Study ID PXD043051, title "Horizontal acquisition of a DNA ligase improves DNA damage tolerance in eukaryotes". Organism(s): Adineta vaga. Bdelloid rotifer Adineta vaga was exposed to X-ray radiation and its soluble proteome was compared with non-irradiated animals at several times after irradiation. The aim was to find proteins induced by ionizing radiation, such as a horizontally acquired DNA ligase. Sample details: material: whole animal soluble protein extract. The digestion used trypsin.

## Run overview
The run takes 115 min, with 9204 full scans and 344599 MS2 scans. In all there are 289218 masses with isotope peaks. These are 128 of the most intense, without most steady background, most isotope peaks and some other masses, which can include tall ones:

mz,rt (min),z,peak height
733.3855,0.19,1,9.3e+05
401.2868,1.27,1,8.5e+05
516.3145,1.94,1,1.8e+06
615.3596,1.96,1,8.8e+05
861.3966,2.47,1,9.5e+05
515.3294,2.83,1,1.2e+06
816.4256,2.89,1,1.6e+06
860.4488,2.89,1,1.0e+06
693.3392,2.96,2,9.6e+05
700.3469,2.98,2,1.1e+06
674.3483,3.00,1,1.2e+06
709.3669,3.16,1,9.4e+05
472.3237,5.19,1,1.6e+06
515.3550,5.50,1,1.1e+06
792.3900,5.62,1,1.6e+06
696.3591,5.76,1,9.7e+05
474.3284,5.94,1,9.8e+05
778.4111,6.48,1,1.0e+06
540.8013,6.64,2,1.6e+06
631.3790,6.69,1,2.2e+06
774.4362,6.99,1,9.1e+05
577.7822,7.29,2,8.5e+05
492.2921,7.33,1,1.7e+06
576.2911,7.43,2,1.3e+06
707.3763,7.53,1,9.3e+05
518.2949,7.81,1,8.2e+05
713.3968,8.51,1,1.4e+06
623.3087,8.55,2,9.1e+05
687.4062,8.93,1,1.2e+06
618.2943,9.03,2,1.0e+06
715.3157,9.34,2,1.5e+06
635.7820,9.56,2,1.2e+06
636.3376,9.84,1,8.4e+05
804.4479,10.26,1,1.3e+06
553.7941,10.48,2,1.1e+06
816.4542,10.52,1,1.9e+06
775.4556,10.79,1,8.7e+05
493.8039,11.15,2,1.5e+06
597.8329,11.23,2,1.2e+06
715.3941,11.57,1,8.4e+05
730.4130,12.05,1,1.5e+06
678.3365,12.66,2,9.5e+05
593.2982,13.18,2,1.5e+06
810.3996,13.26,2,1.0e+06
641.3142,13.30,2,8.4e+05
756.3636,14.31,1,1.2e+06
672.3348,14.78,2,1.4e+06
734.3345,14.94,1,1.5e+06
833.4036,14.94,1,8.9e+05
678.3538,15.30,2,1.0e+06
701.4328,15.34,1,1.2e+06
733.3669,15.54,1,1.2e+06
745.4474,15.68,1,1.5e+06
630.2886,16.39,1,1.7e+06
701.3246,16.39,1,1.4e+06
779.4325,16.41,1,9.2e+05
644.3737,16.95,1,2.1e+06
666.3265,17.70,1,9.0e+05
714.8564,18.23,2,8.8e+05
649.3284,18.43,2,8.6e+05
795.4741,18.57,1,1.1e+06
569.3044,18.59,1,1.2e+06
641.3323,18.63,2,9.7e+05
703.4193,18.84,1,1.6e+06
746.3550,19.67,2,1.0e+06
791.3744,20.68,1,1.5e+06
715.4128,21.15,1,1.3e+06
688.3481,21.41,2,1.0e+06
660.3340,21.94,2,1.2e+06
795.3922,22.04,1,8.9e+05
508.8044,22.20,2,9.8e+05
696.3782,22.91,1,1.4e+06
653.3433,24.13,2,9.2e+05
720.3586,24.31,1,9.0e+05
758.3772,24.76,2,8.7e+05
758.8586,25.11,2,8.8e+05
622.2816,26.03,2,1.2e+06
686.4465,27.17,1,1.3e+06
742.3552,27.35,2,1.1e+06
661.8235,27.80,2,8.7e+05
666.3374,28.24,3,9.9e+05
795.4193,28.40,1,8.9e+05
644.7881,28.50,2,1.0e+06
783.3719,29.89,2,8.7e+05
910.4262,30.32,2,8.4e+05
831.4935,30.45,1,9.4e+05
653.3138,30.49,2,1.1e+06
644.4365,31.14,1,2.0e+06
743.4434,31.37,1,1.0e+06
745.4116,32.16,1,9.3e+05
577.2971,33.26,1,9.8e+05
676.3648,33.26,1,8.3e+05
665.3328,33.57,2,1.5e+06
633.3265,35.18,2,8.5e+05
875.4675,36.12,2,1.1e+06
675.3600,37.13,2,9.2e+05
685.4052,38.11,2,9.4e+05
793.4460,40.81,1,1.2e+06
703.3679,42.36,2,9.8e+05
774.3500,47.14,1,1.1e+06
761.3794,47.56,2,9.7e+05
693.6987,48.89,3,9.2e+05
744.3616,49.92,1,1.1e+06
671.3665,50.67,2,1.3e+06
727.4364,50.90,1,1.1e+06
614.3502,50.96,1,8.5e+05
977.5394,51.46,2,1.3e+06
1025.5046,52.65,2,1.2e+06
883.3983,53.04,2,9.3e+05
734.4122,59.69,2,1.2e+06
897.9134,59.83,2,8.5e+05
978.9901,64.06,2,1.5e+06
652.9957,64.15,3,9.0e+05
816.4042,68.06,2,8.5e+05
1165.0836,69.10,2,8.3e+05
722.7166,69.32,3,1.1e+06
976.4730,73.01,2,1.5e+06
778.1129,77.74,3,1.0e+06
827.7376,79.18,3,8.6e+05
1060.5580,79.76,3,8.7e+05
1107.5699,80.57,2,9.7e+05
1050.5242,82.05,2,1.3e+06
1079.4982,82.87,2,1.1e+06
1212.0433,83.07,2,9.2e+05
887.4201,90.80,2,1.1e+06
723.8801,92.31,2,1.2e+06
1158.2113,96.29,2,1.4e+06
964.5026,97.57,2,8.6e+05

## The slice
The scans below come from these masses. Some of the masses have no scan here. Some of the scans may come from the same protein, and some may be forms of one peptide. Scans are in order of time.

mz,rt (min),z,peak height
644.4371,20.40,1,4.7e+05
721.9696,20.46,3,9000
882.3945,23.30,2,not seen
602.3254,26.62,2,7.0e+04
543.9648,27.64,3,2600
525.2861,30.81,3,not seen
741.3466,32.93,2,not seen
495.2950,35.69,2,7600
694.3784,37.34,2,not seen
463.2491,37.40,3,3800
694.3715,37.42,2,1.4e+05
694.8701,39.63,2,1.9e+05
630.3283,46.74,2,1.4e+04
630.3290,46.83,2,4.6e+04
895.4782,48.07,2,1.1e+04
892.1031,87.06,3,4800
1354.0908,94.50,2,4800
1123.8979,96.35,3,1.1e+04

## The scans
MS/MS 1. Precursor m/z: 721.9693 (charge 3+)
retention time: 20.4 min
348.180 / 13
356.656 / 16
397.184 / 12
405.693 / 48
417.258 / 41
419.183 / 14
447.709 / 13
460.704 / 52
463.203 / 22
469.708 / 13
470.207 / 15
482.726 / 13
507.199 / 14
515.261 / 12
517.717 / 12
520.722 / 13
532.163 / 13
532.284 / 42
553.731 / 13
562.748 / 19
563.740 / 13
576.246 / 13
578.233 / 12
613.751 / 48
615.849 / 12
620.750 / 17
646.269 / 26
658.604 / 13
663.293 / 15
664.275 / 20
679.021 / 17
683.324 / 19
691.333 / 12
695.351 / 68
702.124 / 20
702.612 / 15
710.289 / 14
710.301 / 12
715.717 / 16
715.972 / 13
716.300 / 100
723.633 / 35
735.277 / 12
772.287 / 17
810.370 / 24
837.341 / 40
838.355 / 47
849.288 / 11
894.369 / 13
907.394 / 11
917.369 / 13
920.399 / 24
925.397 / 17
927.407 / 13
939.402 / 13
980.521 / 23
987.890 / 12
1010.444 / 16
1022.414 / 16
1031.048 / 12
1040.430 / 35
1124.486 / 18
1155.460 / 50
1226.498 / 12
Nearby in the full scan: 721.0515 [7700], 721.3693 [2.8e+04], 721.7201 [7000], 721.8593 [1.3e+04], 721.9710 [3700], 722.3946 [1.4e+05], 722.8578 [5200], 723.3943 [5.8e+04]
Best hit: no confident match

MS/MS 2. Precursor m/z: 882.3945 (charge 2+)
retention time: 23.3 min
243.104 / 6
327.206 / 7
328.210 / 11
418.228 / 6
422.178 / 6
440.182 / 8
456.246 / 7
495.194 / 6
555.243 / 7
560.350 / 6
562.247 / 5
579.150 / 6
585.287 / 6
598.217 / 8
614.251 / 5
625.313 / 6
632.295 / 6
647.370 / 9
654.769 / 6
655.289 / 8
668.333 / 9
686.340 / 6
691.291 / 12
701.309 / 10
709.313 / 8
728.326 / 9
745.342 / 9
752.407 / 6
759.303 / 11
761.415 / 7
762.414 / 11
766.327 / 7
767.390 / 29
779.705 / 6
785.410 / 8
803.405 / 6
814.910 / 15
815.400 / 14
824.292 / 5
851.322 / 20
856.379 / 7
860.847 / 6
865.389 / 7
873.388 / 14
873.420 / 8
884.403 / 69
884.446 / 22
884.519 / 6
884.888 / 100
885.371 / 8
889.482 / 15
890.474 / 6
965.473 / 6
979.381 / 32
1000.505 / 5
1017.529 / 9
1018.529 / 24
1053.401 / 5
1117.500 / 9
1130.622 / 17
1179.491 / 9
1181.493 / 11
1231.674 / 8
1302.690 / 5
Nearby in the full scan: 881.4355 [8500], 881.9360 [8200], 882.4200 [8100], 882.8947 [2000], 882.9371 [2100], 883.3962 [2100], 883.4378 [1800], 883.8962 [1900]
Best hit: IVNEETVQC[+57.0215]EDDGQK, almost certain
Protein: Uncharacterized protein (EDS130_LOCUS3343, A0A813QRZ7, Adineta ricciae)
Peak annotations: 327.206 b(3), 456.246 b(4), 562.247 y(5), 585.287 b(5), 654.769 y(11)++, 668.333 b(6)-H2O, 686.340 b(6), 691.291 y(6), 767.390 b(7)-H2O, 785.410 b(7), 851.322 y(7), 873.388 precursor-H2O++, 979.381 y(8), 1179.491 y(10)

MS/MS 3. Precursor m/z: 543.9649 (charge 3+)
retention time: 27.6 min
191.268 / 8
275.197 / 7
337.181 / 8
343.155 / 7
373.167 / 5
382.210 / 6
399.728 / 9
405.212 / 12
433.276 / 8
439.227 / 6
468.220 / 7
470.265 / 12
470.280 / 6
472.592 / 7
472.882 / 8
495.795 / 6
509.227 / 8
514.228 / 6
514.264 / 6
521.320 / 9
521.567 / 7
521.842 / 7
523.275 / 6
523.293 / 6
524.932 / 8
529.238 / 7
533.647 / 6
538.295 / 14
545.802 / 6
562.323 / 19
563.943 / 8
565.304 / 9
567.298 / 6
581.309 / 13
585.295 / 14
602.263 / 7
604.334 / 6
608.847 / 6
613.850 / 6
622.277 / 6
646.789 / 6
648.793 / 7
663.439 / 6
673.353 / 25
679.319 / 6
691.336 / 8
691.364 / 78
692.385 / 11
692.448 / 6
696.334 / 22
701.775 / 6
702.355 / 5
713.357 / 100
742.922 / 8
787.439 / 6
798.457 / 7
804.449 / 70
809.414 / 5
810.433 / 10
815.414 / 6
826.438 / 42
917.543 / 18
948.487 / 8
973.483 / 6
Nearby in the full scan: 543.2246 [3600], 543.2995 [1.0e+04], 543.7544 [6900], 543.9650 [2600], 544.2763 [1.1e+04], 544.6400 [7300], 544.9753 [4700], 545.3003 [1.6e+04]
Best hit: GK[+57.0215]NIDQIIEEGTKK, about even or [+57.0215]-GKNIDQIIEEGTKK, less likely
Protein: Large ribosomal subunit protein P2 (EDS130_LOCUS9640, A0A816EM27, Adineta ricciae), if the peptide is right
Peak annotations (best match): 337.181 y(6)-H2O++, 405.212 b(7)-NH3++, 433.276 y(4), 470.265 b(4), 523.293 y(9)++, 538.295 precursor-NH3+++, 562.323 y(5), 567.298 b(5)-H2O, 585.295 b(5), 673.353 y(6)-H2O, 691.364 y(6), 696.334 b(6)-NH3, 713.357 b(6), 804.449 y(7), 809.414 b(7)-NH3, 826.438 b(7), 917.543 y(8)

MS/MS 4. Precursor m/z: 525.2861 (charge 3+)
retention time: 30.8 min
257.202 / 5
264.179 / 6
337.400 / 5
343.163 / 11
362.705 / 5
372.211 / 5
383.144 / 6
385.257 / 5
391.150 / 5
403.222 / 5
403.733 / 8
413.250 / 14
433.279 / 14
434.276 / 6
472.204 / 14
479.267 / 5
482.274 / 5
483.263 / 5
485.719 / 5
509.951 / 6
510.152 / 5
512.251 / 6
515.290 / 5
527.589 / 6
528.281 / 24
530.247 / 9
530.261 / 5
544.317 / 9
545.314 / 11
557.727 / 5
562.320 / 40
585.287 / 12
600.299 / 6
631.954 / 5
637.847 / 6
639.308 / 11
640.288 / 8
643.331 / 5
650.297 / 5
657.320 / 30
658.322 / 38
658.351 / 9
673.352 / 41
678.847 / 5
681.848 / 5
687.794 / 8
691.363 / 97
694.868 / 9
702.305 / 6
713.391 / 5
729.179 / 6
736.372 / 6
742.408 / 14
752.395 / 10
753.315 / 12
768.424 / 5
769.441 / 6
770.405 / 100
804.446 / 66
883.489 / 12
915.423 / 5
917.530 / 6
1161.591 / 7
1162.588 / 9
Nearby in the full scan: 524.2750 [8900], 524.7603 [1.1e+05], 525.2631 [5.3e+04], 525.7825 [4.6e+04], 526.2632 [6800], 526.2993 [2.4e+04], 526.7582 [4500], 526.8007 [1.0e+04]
Best hit: GKNIDQ[+0.9840]IIEEGTKK, almost certain
Protein: Large ribosomal subunit protein P2 (EDS130_LOCUS9640, A0A816EM27, Adineta ricciae)
Peak annotations: 343.163 int NID, 385.257 a(4), 413.250 b(4), 433.279 y(4), 472.204 int NIDQ[+0.9840], 528.281 b(5), 562.320 y(5), 637.847 y(11)++, 639.308 b(6)-H2O, 640.288 b(6)-NH3, 657.320 b(6), 673.352 y(6)-H2O, 691.363 y(6), 694.868 y(12)++, 742.408 a(7), 752.395 b(7)-H2O, 770.405 b(7), 804.446 y(7), 883.489 b(8), 917.530 y(8), 1161.591 y(10), 1162.588 y(10) isotope

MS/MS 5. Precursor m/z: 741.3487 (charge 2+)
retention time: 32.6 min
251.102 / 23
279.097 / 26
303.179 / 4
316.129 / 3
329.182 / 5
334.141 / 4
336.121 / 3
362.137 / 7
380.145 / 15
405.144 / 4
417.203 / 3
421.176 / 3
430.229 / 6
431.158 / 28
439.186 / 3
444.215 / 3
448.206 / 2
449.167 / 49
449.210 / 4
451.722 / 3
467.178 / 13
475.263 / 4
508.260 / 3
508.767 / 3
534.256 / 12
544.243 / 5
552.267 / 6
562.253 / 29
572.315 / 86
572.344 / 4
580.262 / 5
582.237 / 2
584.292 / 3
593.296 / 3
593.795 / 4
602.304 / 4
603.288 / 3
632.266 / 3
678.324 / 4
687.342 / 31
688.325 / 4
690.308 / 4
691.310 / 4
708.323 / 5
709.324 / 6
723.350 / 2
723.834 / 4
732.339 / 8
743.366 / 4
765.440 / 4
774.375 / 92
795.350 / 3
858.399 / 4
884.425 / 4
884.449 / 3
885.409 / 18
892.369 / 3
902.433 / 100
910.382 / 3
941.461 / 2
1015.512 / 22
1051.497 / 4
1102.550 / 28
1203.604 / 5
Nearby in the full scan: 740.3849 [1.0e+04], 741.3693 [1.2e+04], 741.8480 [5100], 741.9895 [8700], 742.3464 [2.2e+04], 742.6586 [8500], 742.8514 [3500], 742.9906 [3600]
Best hit: unidentified

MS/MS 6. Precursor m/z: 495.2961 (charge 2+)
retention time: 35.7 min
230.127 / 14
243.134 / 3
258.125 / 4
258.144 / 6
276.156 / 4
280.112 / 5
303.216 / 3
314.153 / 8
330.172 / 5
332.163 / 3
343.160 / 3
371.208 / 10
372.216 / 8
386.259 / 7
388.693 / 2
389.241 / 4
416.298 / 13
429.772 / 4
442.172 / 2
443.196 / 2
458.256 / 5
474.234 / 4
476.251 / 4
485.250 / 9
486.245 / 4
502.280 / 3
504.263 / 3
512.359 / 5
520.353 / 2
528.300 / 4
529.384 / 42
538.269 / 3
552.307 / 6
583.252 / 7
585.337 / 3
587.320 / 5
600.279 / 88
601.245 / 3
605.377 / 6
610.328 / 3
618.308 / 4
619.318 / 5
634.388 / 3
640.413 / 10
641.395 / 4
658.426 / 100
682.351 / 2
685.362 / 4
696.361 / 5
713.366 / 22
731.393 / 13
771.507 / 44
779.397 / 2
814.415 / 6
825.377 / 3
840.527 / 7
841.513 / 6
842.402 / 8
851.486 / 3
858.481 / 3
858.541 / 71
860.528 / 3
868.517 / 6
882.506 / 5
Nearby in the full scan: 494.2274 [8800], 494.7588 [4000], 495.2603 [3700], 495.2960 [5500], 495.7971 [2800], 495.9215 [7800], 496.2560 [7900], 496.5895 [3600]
Best hit: MSIEILKR, almost certain
Protein: Uncharacterized protein (EDS130_LOCUS3343, A0A813QRZ7, Adineta ricciae)
Peak annotations: 243.134 int IE, 303.216 y(2), 314.153 b(3)-H2O, 332.163 b(3), 386.259 y(6)++, 416.298 y(3), 429.772 y(7)++, 443.196 b(4)-H2O, 512.359 y(4)-NH3, 529.384 y(4), 640.413 y(5)-H2O, 641.395 y(5)-NH3, 658.426 y(5), 771.507 y(6), 840.527 y(7)-H2O, 841.513 y(7)-NH3, 858.541 y(7)

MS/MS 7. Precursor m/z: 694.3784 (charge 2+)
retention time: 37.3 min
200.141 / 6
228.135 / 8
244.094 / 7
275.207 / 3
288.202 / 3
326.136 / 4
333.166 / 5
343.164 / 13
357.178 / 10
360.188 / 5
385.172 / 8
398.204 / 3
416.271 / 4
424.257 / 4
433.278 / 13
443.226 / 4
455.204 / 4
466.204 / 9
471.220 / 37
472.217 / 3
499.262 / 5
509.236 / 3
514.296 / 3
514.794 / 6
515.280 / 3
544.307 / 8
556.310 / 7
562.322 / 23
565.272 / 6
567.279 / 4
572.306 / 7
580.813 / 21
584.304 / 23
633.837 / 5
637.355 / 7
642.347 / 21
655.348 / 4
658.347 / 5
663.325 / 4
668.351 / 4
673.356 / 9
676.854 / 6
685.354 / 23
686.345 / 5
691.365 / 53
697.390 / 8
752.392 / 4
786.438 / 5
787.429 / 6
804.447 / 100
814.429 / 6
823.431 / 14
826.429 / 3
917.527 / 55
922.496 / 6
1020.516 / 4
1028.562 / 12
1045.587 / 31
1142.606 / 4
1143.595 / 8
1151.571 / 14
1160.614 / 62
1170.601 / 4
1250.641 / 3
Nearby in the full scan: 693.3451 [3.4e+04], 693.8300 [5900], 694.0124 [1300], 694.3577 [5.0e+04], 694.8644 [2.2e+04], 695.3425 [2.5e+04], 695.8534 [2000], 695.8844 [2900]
Relative to scan 4, the neutral mass is about 186.09 Da lighter. Shared peaks include that scan's y(4), y(5), y(6), y(7) and y(8). Moved by the same mass: that scan's b(6) to 471.220 (b(4) here), b(7) to 584.304 (b(5) here), b(8) to 697.390 (b(6) here).
Best hit: NIDQIIEEGTKK, almost certain
Protein: Large ribosomal subunit protein P2 (EDS130_LOCUS9640, A0A816EM27, Adineta ricciae)
Peak annotations: 200.141 a(2), 228.135 b(2), 244.094 int DQ, 275.207 y(2), 326.136 b(3)-NH3, 343.164 b(3), 357.178 int IDQ, 433.278 y(4), 443.226 a(4), 471.220 b(4), 514.296 y(9)-H2O++, 544.307 y(5)-H2O, 556.310 a(5), 562.322 y(5), 567.279 b(5)-NH3, 572.306 y(10)-NH3++, 580.813 y(10)++, 584.304 b(5), 637.355 y(11)++, 673.356 y(6)-H2O, 691.365 y(6), 697.390 b(6), 786.438 y(7)-H2O, 787.429 y(7)-NH3, 804.447 y(7), 826.429 b(7), 917.527 y(8), 1028.562 y(9)-NH3, 1045.587 y(9), 1142.606 y(10)-H2O, 1143.595 y(10)-NH3, 1160.614 y(10)

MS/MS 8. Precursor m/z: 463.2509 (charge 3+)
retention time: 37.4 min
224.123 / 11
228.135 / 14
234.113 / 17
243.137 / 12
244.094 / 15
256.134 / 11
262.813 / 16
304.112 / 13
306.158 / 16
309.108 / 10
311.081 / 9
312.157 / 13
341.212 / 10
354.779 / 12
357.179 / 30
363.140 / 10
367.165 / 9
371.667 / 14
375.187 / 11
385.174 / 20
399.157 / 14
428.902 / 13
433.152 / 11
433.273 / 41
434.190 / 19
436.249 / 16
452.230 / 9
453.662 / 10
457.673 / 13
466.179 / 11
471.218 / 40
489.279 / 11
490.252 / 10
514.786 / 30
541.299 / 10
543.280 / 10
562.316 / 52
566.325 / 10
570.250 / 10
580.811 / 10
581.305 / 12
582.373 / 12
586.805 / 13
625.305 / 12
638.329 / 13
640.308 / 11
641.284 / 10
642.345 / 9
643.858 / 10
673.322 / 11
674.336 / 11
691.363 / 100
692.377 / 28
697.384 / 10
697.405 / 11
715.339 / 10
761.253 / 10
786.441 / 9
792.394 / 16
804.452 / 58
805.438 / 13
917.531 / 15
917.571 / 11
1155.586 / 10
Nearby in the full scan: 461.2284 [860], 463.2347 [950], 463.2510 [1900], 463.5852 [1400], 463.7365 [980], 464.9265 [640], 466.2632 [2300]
Same neutral mass as scan 7, in a different charge state and at about the same time. Recurring here: that scan's b(4), b(6), y(4), y(5), y(6), y(7), y(8) and y(10)++.
Best hit: NIDQIIEEGTKK, almost certain
Protein: Large ribosomal subunit protein P2 (EDS130_LOCUS9640, A0A816EM27, Adineta ricciae)
Peak annotations: 228.135 b(2), 357.179 int IDQ, 433.273 y(4), 471.218 b(4), 514.786 y(9)-NH3++, 562.316 y(5), 580.811 y(10)++, 674.336 y(6)-NH3, 691.363 y(6), 697.384 b(6), 786.441 y(7)-H2O, 804.452 y(7), 917.531 y(8)

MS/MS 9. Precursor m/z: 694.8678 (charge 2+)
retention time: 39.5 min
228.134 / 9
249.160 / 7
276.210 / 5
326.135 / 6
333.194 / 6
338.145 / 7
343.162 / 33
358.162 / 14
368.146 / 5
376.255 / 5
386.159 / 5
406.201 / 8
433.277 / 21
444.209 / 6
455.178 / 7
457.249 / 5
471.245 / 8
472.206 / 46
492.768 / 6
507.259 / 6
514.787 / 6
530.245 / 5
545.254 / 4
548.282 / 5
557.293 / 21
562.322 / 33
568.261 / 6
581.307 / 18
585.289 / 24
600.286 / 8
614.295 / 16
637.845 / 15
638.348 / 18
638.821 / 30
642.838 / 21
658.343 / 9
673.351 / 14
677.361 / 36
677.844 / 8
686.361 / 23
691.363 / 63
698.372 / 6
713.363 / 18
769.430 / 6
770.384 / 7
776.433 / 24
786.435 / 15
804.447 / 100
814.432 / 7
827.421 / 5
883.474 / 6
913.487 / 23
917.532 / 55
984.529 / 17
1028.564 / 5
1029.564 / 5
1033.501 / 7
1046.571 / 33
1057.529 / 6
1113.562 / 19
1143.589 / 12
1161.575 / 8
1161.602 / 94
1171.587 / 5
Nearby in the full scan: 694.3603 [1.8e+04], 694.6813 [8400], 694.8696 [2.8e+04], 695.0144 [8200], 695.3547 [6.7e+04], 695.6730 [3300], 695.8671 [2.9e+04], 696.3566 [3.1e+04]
Relative to scan 7, the neutral mass is about 0.98 Da heavier. The peaks in common include that scan's b(2), b(3), y(4), y(5), y(6), y(7) and y(8). Moved by the same mass: that scan's b(4) to 472.206, b(5) to 585.289, b(6) to 698.372, b(7) to 827.421, y(9) to 1046.571.
Best hit: NIDQ[+0.9840]IIEEGTKK, almost certain
Protein: Large ribosomal subunit protein P2 (EDS130_LOCUS9640, A0A816EM27, Adineta ricciae)
Peak annotations: 228.134 b(2), 326.135 b(3)-NH3, 343.162 b(3), 358.162 int IDQ[+0.9840], 376.255 y(3), 433.277 y(4), 444.209 a(4), 455.178 b(4)-NH3, 471.245 int IDQ[+0.9840]I, 472.206 b(4), 514.787 y(9)-H2O++, 557.293 a(5), 562.322 y(5), 568.261 b(5)-NH3, 581.307 y(10)++, 585.289 b(5), 637.845 y(11)++, 638.348 y(11)++ isotope, 673.351 y(6)-H2O, 686.361 precursor-NH3++, 691.363 y(6), 698.372 b(6), 786.435 y(7)-H2O, 804.447 y(7), 827.421 b(7), 917.532 y(8), 1028.564 y(9)-H2O, 1029.564 y(9)-H2O isotope, 1046.571 y(9), 1143.589 y(10)-H2O, 1161.602 y(10)

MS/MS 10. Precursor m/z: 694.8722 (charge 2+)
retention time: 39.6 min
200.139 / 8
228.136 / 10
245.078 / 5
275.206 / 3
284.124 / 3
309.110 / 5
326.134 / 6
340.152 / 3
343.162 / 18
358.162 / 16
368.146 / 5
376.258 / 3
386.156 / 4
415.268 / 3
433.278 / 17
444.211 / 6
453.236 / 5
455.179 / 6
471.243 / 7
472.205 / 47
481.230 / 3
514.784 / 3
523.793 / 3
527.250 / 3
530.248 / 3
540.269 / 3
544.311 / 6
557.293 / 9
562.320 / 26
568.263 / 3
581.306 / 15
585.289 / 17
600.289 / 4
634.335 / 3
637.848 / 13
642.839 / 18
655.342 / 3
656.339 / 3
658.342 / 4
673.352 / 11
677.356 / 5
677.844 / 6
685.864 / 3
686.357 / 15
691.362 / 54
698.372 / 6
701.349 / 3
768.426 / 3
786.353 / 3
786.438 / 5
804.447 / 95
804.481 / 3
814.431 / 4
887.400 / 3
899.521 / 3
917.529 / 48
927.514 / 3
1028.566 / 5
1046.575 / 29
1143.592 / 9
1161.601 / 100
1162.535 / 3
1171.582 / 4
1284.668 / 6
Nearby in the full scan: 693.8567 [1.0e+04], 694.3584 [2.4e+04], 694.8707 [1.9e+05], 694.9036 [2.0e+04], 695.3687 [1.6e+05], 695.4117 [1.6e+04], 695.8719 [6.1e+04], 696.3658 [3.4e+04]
Same precursor as scan 9 and at about the same time. Recurring here: that scan's y(5), y(6), y(7), y(8), y(9), y(10), y(10)++ and y(11)++.
Best hit: NIDQ[+0.9840]IIEEGTKK, almost certain
Protein: Large ribosomal subunit protein P2 (EDS130_LOCUS9640, A0A816EM27, Adineta ricciae)
Peak annotations: 200.139 a(2), 228.136 b(2), 245.078 int DQ[+0.9840], 275.206 y(2), 326.134 b(3)-NH3, 343.162 b(3), 358.162 int IDQ[+0.9840], 376.258 y(3), 415.268 y(4)-H2O, 433.278 y(4), 444.211 a(4), 455.179 b(4)-NH3, 471.243 int IDQ[+0.9840]I, 472.205 b(4), 514.784 y(9)-H2O++, 523.793 y(9)++, 544.311 y(5)-H2O, 557.293 a(5), 562.320 y(5), 568.263 b(5)-NH3, 581.306 y(10)++, 585.289 b(5), 637.848 y(11)++, 673.352 y(6)-H2O, 685.864 precursor-H2O++, 686.357 precursor-NH3++, 691.362 y(6), 698.372 b(6), 786.438 y(7)-H2O, 804.447 y(7), 899.521 y(8)-H2O, 917.529 y(8), 1028.566 y(9)-H2O, 1046.575 y(9), 1143.592 y(10)-H2O, 1161.601 y(10)

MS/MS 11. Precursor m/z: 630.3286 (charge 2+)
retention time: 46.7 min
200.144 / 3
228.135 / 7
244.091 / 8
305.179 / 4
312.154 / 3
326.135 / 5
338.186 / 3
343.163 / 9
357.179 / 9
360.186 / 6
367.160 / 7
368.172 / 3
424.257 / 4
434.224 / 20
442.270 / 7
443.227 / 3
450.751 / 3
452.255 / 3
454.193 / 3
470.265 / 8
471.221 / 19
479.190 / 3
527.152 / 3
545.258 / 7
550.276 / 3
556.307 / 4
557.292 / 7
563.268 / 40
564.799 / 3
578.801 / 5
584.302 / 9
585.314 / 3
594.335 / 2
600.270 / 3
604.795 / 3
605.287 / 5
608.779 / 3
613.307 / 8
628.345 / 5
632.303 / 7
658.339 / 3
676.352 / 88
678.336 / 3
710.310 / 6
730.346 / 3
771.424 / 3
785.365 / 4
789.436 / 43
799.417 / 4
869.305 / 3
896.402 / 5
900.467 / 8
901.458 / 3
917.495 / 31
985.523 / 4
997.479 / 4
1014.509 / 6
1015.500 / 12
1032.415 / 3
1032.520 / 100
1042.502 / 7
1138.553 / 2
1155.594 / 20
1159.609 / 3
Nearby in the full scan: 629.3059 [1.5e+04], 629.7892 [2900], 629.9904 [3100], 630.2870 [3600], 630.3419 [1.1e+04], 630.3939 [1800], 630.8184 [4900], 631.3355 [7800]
Relative to scan 8, this peptide measures about 128.09 Da lighter. Recurring here: scan 8's b(2) and b(4). Moved by the same mass: scan 8's y(4) to 305.179 (y(3) here), y(5) to 434.224 (y(4) here), y(6) to 563.268 (y(5) here), y(7) to 676.352 (y(6) here), y(8) to 789.436 (y(7) here).
Best hit: NIDQIIEEGTK, almost certain
Protein: Large ribosomal subunit protein P2 (EDS130_LOCUS9640, A0A816EM27, Adineta ricciae)
Peak annotations: 228.135 b(2), 244.091 int DQ, 305.179 y(3), 326.135 b(3)-NH3, 343.163 b(3), 357.179 int IDQ, 434.224 y(4), 443.227 a(4), 454.193 b(4)-NH3, 471.221 b(4), 545.258 y(5)-H2O, 556.307 a(5), 563.268 y(5), 564.799 y(10)-NH3++, 584.302 b(5), 658.339 y(6)-H2O, 676.352 y(6), 771.424 y(7)-H2O, 789.436 y(7), 900.467 y(8)-NH3, 917.495 y(8), 1014.509 y(9)-H2O, 1015.500 y(9)-NH3, 1032.520 y(9)

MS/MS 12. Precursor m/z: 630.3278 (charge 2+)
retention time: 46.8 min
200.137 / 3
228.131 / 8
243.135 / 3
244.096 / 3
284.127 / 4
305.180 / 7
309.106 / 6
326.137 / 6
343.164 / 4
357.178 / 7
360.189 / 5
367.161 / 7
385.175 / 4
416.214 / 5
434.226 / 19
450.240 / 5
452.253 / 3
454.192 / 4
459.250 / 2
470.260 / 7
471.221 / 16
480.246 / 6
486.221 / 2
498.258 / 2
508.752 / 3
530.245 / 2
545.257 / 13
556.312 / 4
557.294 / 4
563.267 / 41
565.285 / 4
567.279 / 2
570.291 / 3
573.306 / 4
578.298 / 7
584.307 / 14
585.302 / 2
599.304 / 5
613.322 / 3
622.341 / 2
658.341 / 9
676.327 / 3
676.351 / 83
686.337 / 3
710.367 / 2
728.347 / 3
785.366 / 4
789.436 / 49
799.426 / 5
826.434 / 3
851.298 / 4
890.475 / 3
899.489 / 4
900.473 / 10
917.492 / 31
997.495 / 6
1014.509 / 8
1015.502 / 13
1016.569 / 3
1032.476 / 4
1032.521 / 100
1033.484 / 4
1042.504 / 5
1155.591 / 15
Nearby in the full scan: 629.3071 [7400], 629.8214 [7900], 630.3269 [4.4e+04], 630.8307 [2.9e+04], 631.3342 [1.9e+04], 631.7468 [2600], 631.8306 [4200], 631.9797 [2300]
Same precursor as scan 11 and at about the same time. The peaks in common include scan 11's b(5), y(3), y(4), y(5), y(6), y(7), y(8) and y(9).
Best hit: NIDQIIEEGTK, almost certain
Protein: Large ribosomal subunit protein P2 (EDS130_LOCUS9640, A0A816EM27, Adineta ricciae)
Peak annotations: 200.137 a(2), 228.131 b(2), 243.135 int IE, 305.180 y(3), 326.137 b(3)-NH3, 343.164 b(3), 357.178 int IDQ, 416.214 y(4)-H2O, 434.226 y(4), 450.240 y(8)-H2O++, 454.192 b(4)-NH3, 459.250 y(8)++, 470.260 int IDQI, 471.221 b(4), 545.257 y(5)-H2O, 556.312 a(5), 563.267 y(5), 567.279 b(5)-NH3, 573.306 y(10)++, 584.307 b(5), 658.341 y(6)-H2O, 676.351 y(6), 789.436 y(7), 826.434 b(7), 899.489 y(8)-H2O, 900.473 y(8)-NH3, 917.492 y(8), 1014.509 y(9)-H2O, 1015.502 y(9)-NH3, 1032.521 y(9)

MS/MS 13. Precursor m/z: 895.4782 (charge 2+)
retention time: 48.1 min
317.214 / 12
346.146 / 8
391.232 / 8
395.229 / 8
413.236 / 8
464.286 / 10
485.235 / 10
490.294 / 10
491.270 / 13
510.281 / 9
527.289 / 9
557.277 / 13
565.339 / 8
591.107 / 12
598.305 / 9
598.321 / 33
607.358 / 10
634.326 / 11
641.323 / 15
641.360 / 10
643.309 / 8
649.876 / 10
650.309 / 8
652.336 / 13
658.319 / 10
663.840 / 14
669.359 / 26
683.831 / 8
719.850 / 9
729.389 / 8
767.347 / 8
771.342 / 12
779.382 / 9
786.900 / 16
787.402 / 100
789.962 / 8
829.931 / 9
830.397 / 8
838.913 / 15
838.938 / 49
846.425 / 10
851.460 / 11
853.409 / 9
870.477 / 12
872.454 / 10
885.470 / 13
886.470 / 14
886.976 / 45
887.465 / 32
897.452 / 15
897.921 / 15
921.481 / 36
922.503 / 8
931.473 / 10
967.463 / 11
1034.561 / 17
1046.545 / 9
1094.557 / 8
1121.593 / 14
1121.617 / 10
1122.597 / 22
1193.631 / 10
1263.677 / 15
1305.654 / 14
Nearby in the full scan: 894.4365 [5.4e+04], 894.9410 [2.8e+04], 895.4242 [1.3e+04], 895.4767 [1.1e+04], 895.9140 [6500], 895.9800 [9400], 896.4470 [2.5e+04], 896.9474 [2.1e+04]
Best hit: LPTTNAASINAGNTFVAK, almost certain
Protein: Uncharacterized protein (EDS130_LOCUS3343, A0A813QRZ7, Adineta ricciae)
Peak annotations: 317.214 y(3), 395.229 b(4)-H2O, 413.236 b(4), 464.286 y(4), 485.235 int PTTNA, 527.289 b(5), 565.339 y(5), 598.321 b(6), 641.360 a(7), 652.336 b(7)-NH3, 669.359 b(7), 829.931 y(17)-H2O++, 838.938 y(17)++, 851.460 b(9)-H2O, 886.470 precursor-H2O++, 886.976 precursor-NH3++, 921.481 y(9), 1034.561 y(10), 1094.557 b(12)-NH3, 1121.593 y(11), 1263.677 y(13)

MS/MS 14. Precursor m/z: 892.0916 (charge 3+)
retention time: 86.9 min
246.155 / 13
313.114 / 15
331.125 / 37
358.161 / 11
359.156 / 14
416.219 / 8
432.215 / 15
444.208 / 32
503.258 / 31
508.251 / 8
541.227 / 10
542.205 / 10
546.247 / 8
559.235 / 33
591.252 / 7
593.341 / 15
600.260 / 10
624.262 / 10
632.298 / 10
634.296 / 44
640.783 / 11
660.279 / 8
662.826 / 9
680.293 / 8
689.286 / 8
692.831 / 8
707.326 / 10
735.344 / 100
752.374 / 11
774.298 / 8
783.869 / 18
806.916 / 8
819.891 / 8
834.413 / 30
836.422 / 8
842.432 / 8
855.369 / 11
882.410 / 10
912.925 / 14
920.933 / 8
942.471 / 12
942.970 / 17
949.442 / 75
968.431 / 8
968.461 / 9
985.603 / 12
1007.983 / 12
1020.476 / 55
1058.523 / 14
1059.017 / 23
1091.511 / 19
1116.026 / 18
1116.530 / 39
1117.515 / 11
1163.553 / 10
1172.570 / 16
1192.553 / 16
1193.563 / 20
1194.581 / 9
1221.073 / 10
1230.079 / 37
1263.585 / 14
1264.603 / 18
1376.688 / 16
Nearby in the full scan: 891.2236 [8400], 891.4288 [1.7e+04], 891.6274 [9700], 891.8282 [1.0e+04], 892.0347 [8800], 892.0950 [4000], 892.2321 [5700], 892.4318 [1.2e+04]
Best hit: NTDLDTMEAAHVLATAADVTMAADAR, almost certain
Protein: Uncharacterized protein (EDS130_LOCUS3343, A0A813QRZ7, Adineta ricciae)
Peak annotations: 246.155 y(2), 313.114 b(3)-H2O, 331.125 b(3), 359.156 int TAAD, 432.215 y(4), 444.208 b(4), 503.258 y(5), 541.227 b(5)-H2O, 542.205 b(5)-NH3, 559.235 b(5), 591.252 b(11)-H2O++, 600.260 b(11)++, 632.298 y(13)++, 634.296 y(6), 640.783 b(12)-H2O++, 660.279 b(6), 735.344 y(7), 774.298 b(7)-NH3, 783.869 b(15)-NH3++, 806.916 y(16)++, 834.413 y(8), 842.432 y(17)++, 920.933 b(18)++, 942.471 y(19)++, 942.970 y(19)++ isotope, 949.442 y(9), 1007.983 y(20)++, 1020.476 y(10), 1058.523 y(21)++, 1059.017 y(21)++ isotope, 1091.511 y(11), 1116.026 y(22)++, 1116.530 y(22)++ isotope, 1163.553 y(23)-H2O++, 1172.570 y(23)++, 1192.553 y(12), 1193.563 y(12) isotope, 1221.073 y(24)-H2O++, 1230.079 y(24)++, 1263.585 y(13), 1376.688 y(14)

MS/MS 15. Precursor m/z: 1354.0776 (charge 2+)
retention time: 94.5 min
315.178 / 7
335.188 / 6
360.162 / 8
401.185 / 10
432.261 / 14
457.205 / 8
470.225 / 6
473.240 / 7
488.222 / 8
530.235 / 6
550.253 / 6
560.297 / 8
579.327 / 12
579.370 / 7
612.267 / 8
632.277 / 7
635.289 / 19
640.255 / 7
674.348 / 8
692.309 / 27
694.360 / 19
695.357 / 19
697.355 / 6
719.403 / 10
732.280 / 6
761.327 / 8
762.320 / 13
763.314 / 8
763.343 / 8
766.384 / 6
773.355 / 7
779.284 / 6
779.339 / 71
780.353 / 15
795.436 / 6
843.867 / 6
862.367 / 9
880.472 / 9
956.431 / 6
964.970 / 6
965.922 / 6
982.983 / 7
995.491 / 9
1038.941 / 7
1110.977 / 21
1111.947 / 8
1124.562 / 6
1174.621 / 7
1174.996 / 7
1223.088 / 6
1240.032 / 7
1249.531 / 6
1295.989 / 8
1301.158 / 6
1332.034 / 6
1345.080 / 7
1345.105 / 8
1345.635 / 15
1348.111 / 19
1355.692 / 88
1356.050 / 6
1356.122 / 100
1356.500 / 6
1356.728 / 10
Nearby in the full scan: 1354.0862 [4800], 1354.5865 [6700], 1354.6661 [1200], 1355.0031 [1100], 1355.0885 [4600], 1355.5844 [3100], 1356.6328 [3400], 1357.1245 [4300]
Best hit: DLMQFGSPEQDDFSDDSVDFVWK, almost certain
Protein: a variant or close relative of Uncharacterized protein (EDS130_LOCUS3343, A0A813QRZ7, Adineta ricciae)
Peak annotations: 360.162 b(3), 432.261 y(3), 488.222 b(4), 579.327 y(4), 635.289 b(5), 692.309 b(6), 694.360 y(5), 761.327 b(7)-H2O, 762.320 b(7)-NH3, 779.339 b(7), 880.472 y(7), 995.491 y(8), 1240.032 y(21)++, 1345.080 precursor-H2O++

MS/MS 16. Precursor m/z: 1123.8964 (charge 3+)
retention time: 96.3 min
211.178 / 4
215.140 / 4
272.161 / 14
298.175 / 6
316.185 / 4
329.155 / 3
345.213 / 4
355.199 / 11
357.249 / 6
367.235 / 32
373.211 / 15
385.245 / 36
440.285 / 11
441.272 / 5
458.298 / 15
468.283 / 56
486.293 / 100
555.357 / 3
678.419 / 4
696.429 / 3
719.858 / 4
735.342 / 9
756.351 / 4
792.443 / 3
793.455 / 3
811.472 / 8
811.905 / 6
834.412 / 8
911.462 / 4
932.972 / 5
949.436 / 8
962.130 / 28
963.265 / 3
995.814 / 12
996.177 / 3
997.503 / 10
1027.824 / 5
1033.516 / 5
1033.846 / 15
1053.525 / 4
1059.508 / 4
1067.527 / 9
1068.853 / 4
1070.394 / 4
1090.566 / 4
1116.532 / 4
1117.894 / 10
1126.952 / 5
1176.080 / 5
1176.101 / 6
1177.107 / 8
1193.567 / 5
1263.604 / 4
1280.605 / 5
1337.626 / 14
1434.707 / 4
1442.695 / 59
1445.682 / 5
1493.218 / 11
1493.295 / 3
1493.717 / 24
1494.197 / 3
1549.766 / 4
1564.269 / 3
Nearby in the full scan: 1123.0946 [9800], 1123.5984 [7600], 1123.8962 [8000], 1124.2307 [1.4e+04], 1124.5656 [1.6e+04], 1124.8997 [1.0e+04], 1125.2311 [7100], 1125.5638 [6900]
Compared with scan 14, this peptide measures about 695.41 Da heavier. Recurring here: scan 14's y(7), y(8), y(9) and y(13).
Best hit: GLTITPINTDLDTMEAAHVLATAADVTMAADAR, highly likely
Protein: Uncharacterized protein (EDS130_LOCUS3343, A0A813QRZ7, Adineta ricciae)
Peak annotations: 215.140 int LT, 272.161 b(3), 298.175 int TIT-H2O, 316.185 int TIT, 357.249 a(4), 367.235 b(4)-H2O, 385.245 b(4), 458.298 a(5), 468.283 b(5)-H2O, 486.293 b(5), 678.419 b(7)-H2O, 696.429 b(7), 735.342 y(7), 834.412 y(8), 949.436 y(9), 997.503 b(19)++, 1033.516 y(30)+++, 1033.846 y(30)+++ isotope, 1117.894 precursor-H2O+++, 1263.604 y(13), 1280.605 y(25)++, 1337.626 y(26)++, 1442.695 y(28)++, 1493.218 y(29)++, 1493.717 y(29)++ isotope, 1549.766 y(30)++

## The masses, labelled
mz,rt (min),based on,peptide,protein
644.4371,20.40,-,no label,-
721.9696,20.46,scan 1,no label,-
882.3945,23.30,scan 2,IVNEETVQC[+57.0215]EDDGQK,Uncharacterized protein (A0A813QRZ7)
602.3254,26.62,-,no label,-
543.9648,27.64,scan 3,GK[+57.0215]NIDQIIEEGTKK (uncertain),"Large ribosomal subunit protein P2 (A0A816EM27), if the peptide is right"
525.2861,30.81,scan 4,GKNIDQ[+0.9840]IIEEGTKK,Large ribosomal subunit protein P2 (A0A816EM27)
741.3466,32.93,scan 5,no label,-
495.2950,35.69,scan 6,MSIEILKR,Uncharacterized protein (A0A813QRZ7)
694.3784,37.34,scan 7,NIDQIIEEGTKK,Large ribosomal subunit protein P2 (A0A816EM27)
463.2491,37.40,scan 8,NIDQIIEEGTKK,Large ribosomal subunit protein P2 (A0A816EM27)
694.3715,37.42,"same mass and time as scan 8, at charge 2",NIDQIIEEGTKK,Large ribosomal subunit protein P2 (A0A816EM27)
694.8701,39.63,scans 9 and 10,NIDQ[+0.9840]IIEEGTKK,Large ribosomal subunit protein P2 (A0A816EM27)
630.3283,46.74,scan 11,NIDQIIEEGTK,Large ribosomal subunit protein P2 (A0A816EM27)
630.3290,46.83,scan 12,NIDQIIEEGTK,Large ribosomal subunit protein P2 (A0A816EM27)
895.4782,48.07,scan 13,LPTTNAASINAGNTFVAK,Uncharacterized protein (A0A813QRZ7)
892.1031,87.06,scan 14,NTDLDTMEAAHVLATAADVTMAADAR,Uncharacterized protein (A0A813QRZ7)
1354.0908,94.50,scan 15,DLMQFGSPEQDDFSDDSVDFVWK,a variant or close relative of Uncharacterized protein (A0A813QRZ7)
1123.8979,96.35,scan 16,GLTITPINTDLDTMEAAHVLATAADVTMAADAR,Uncharacterized protein (A0A813QRZ7)

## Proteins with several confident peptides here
- Scans 2, 6, 13, 14, 15 and 16: 6 peptides of Uncharacterized protein (EDS130_LOCUS3343, A0A813QRZ7, Adineta ricciae) or of its close relatives.
- Scans 4, 7, 8, 9, 10, 11 and 12: 3 peptides of Large ribosomal subunit protein P2 (EDS130_LOCUS9640, A0A816EM27, Adineta ricciae). These scans cover residues 48-61 of its 118 residues. Scan 3 may belong here too.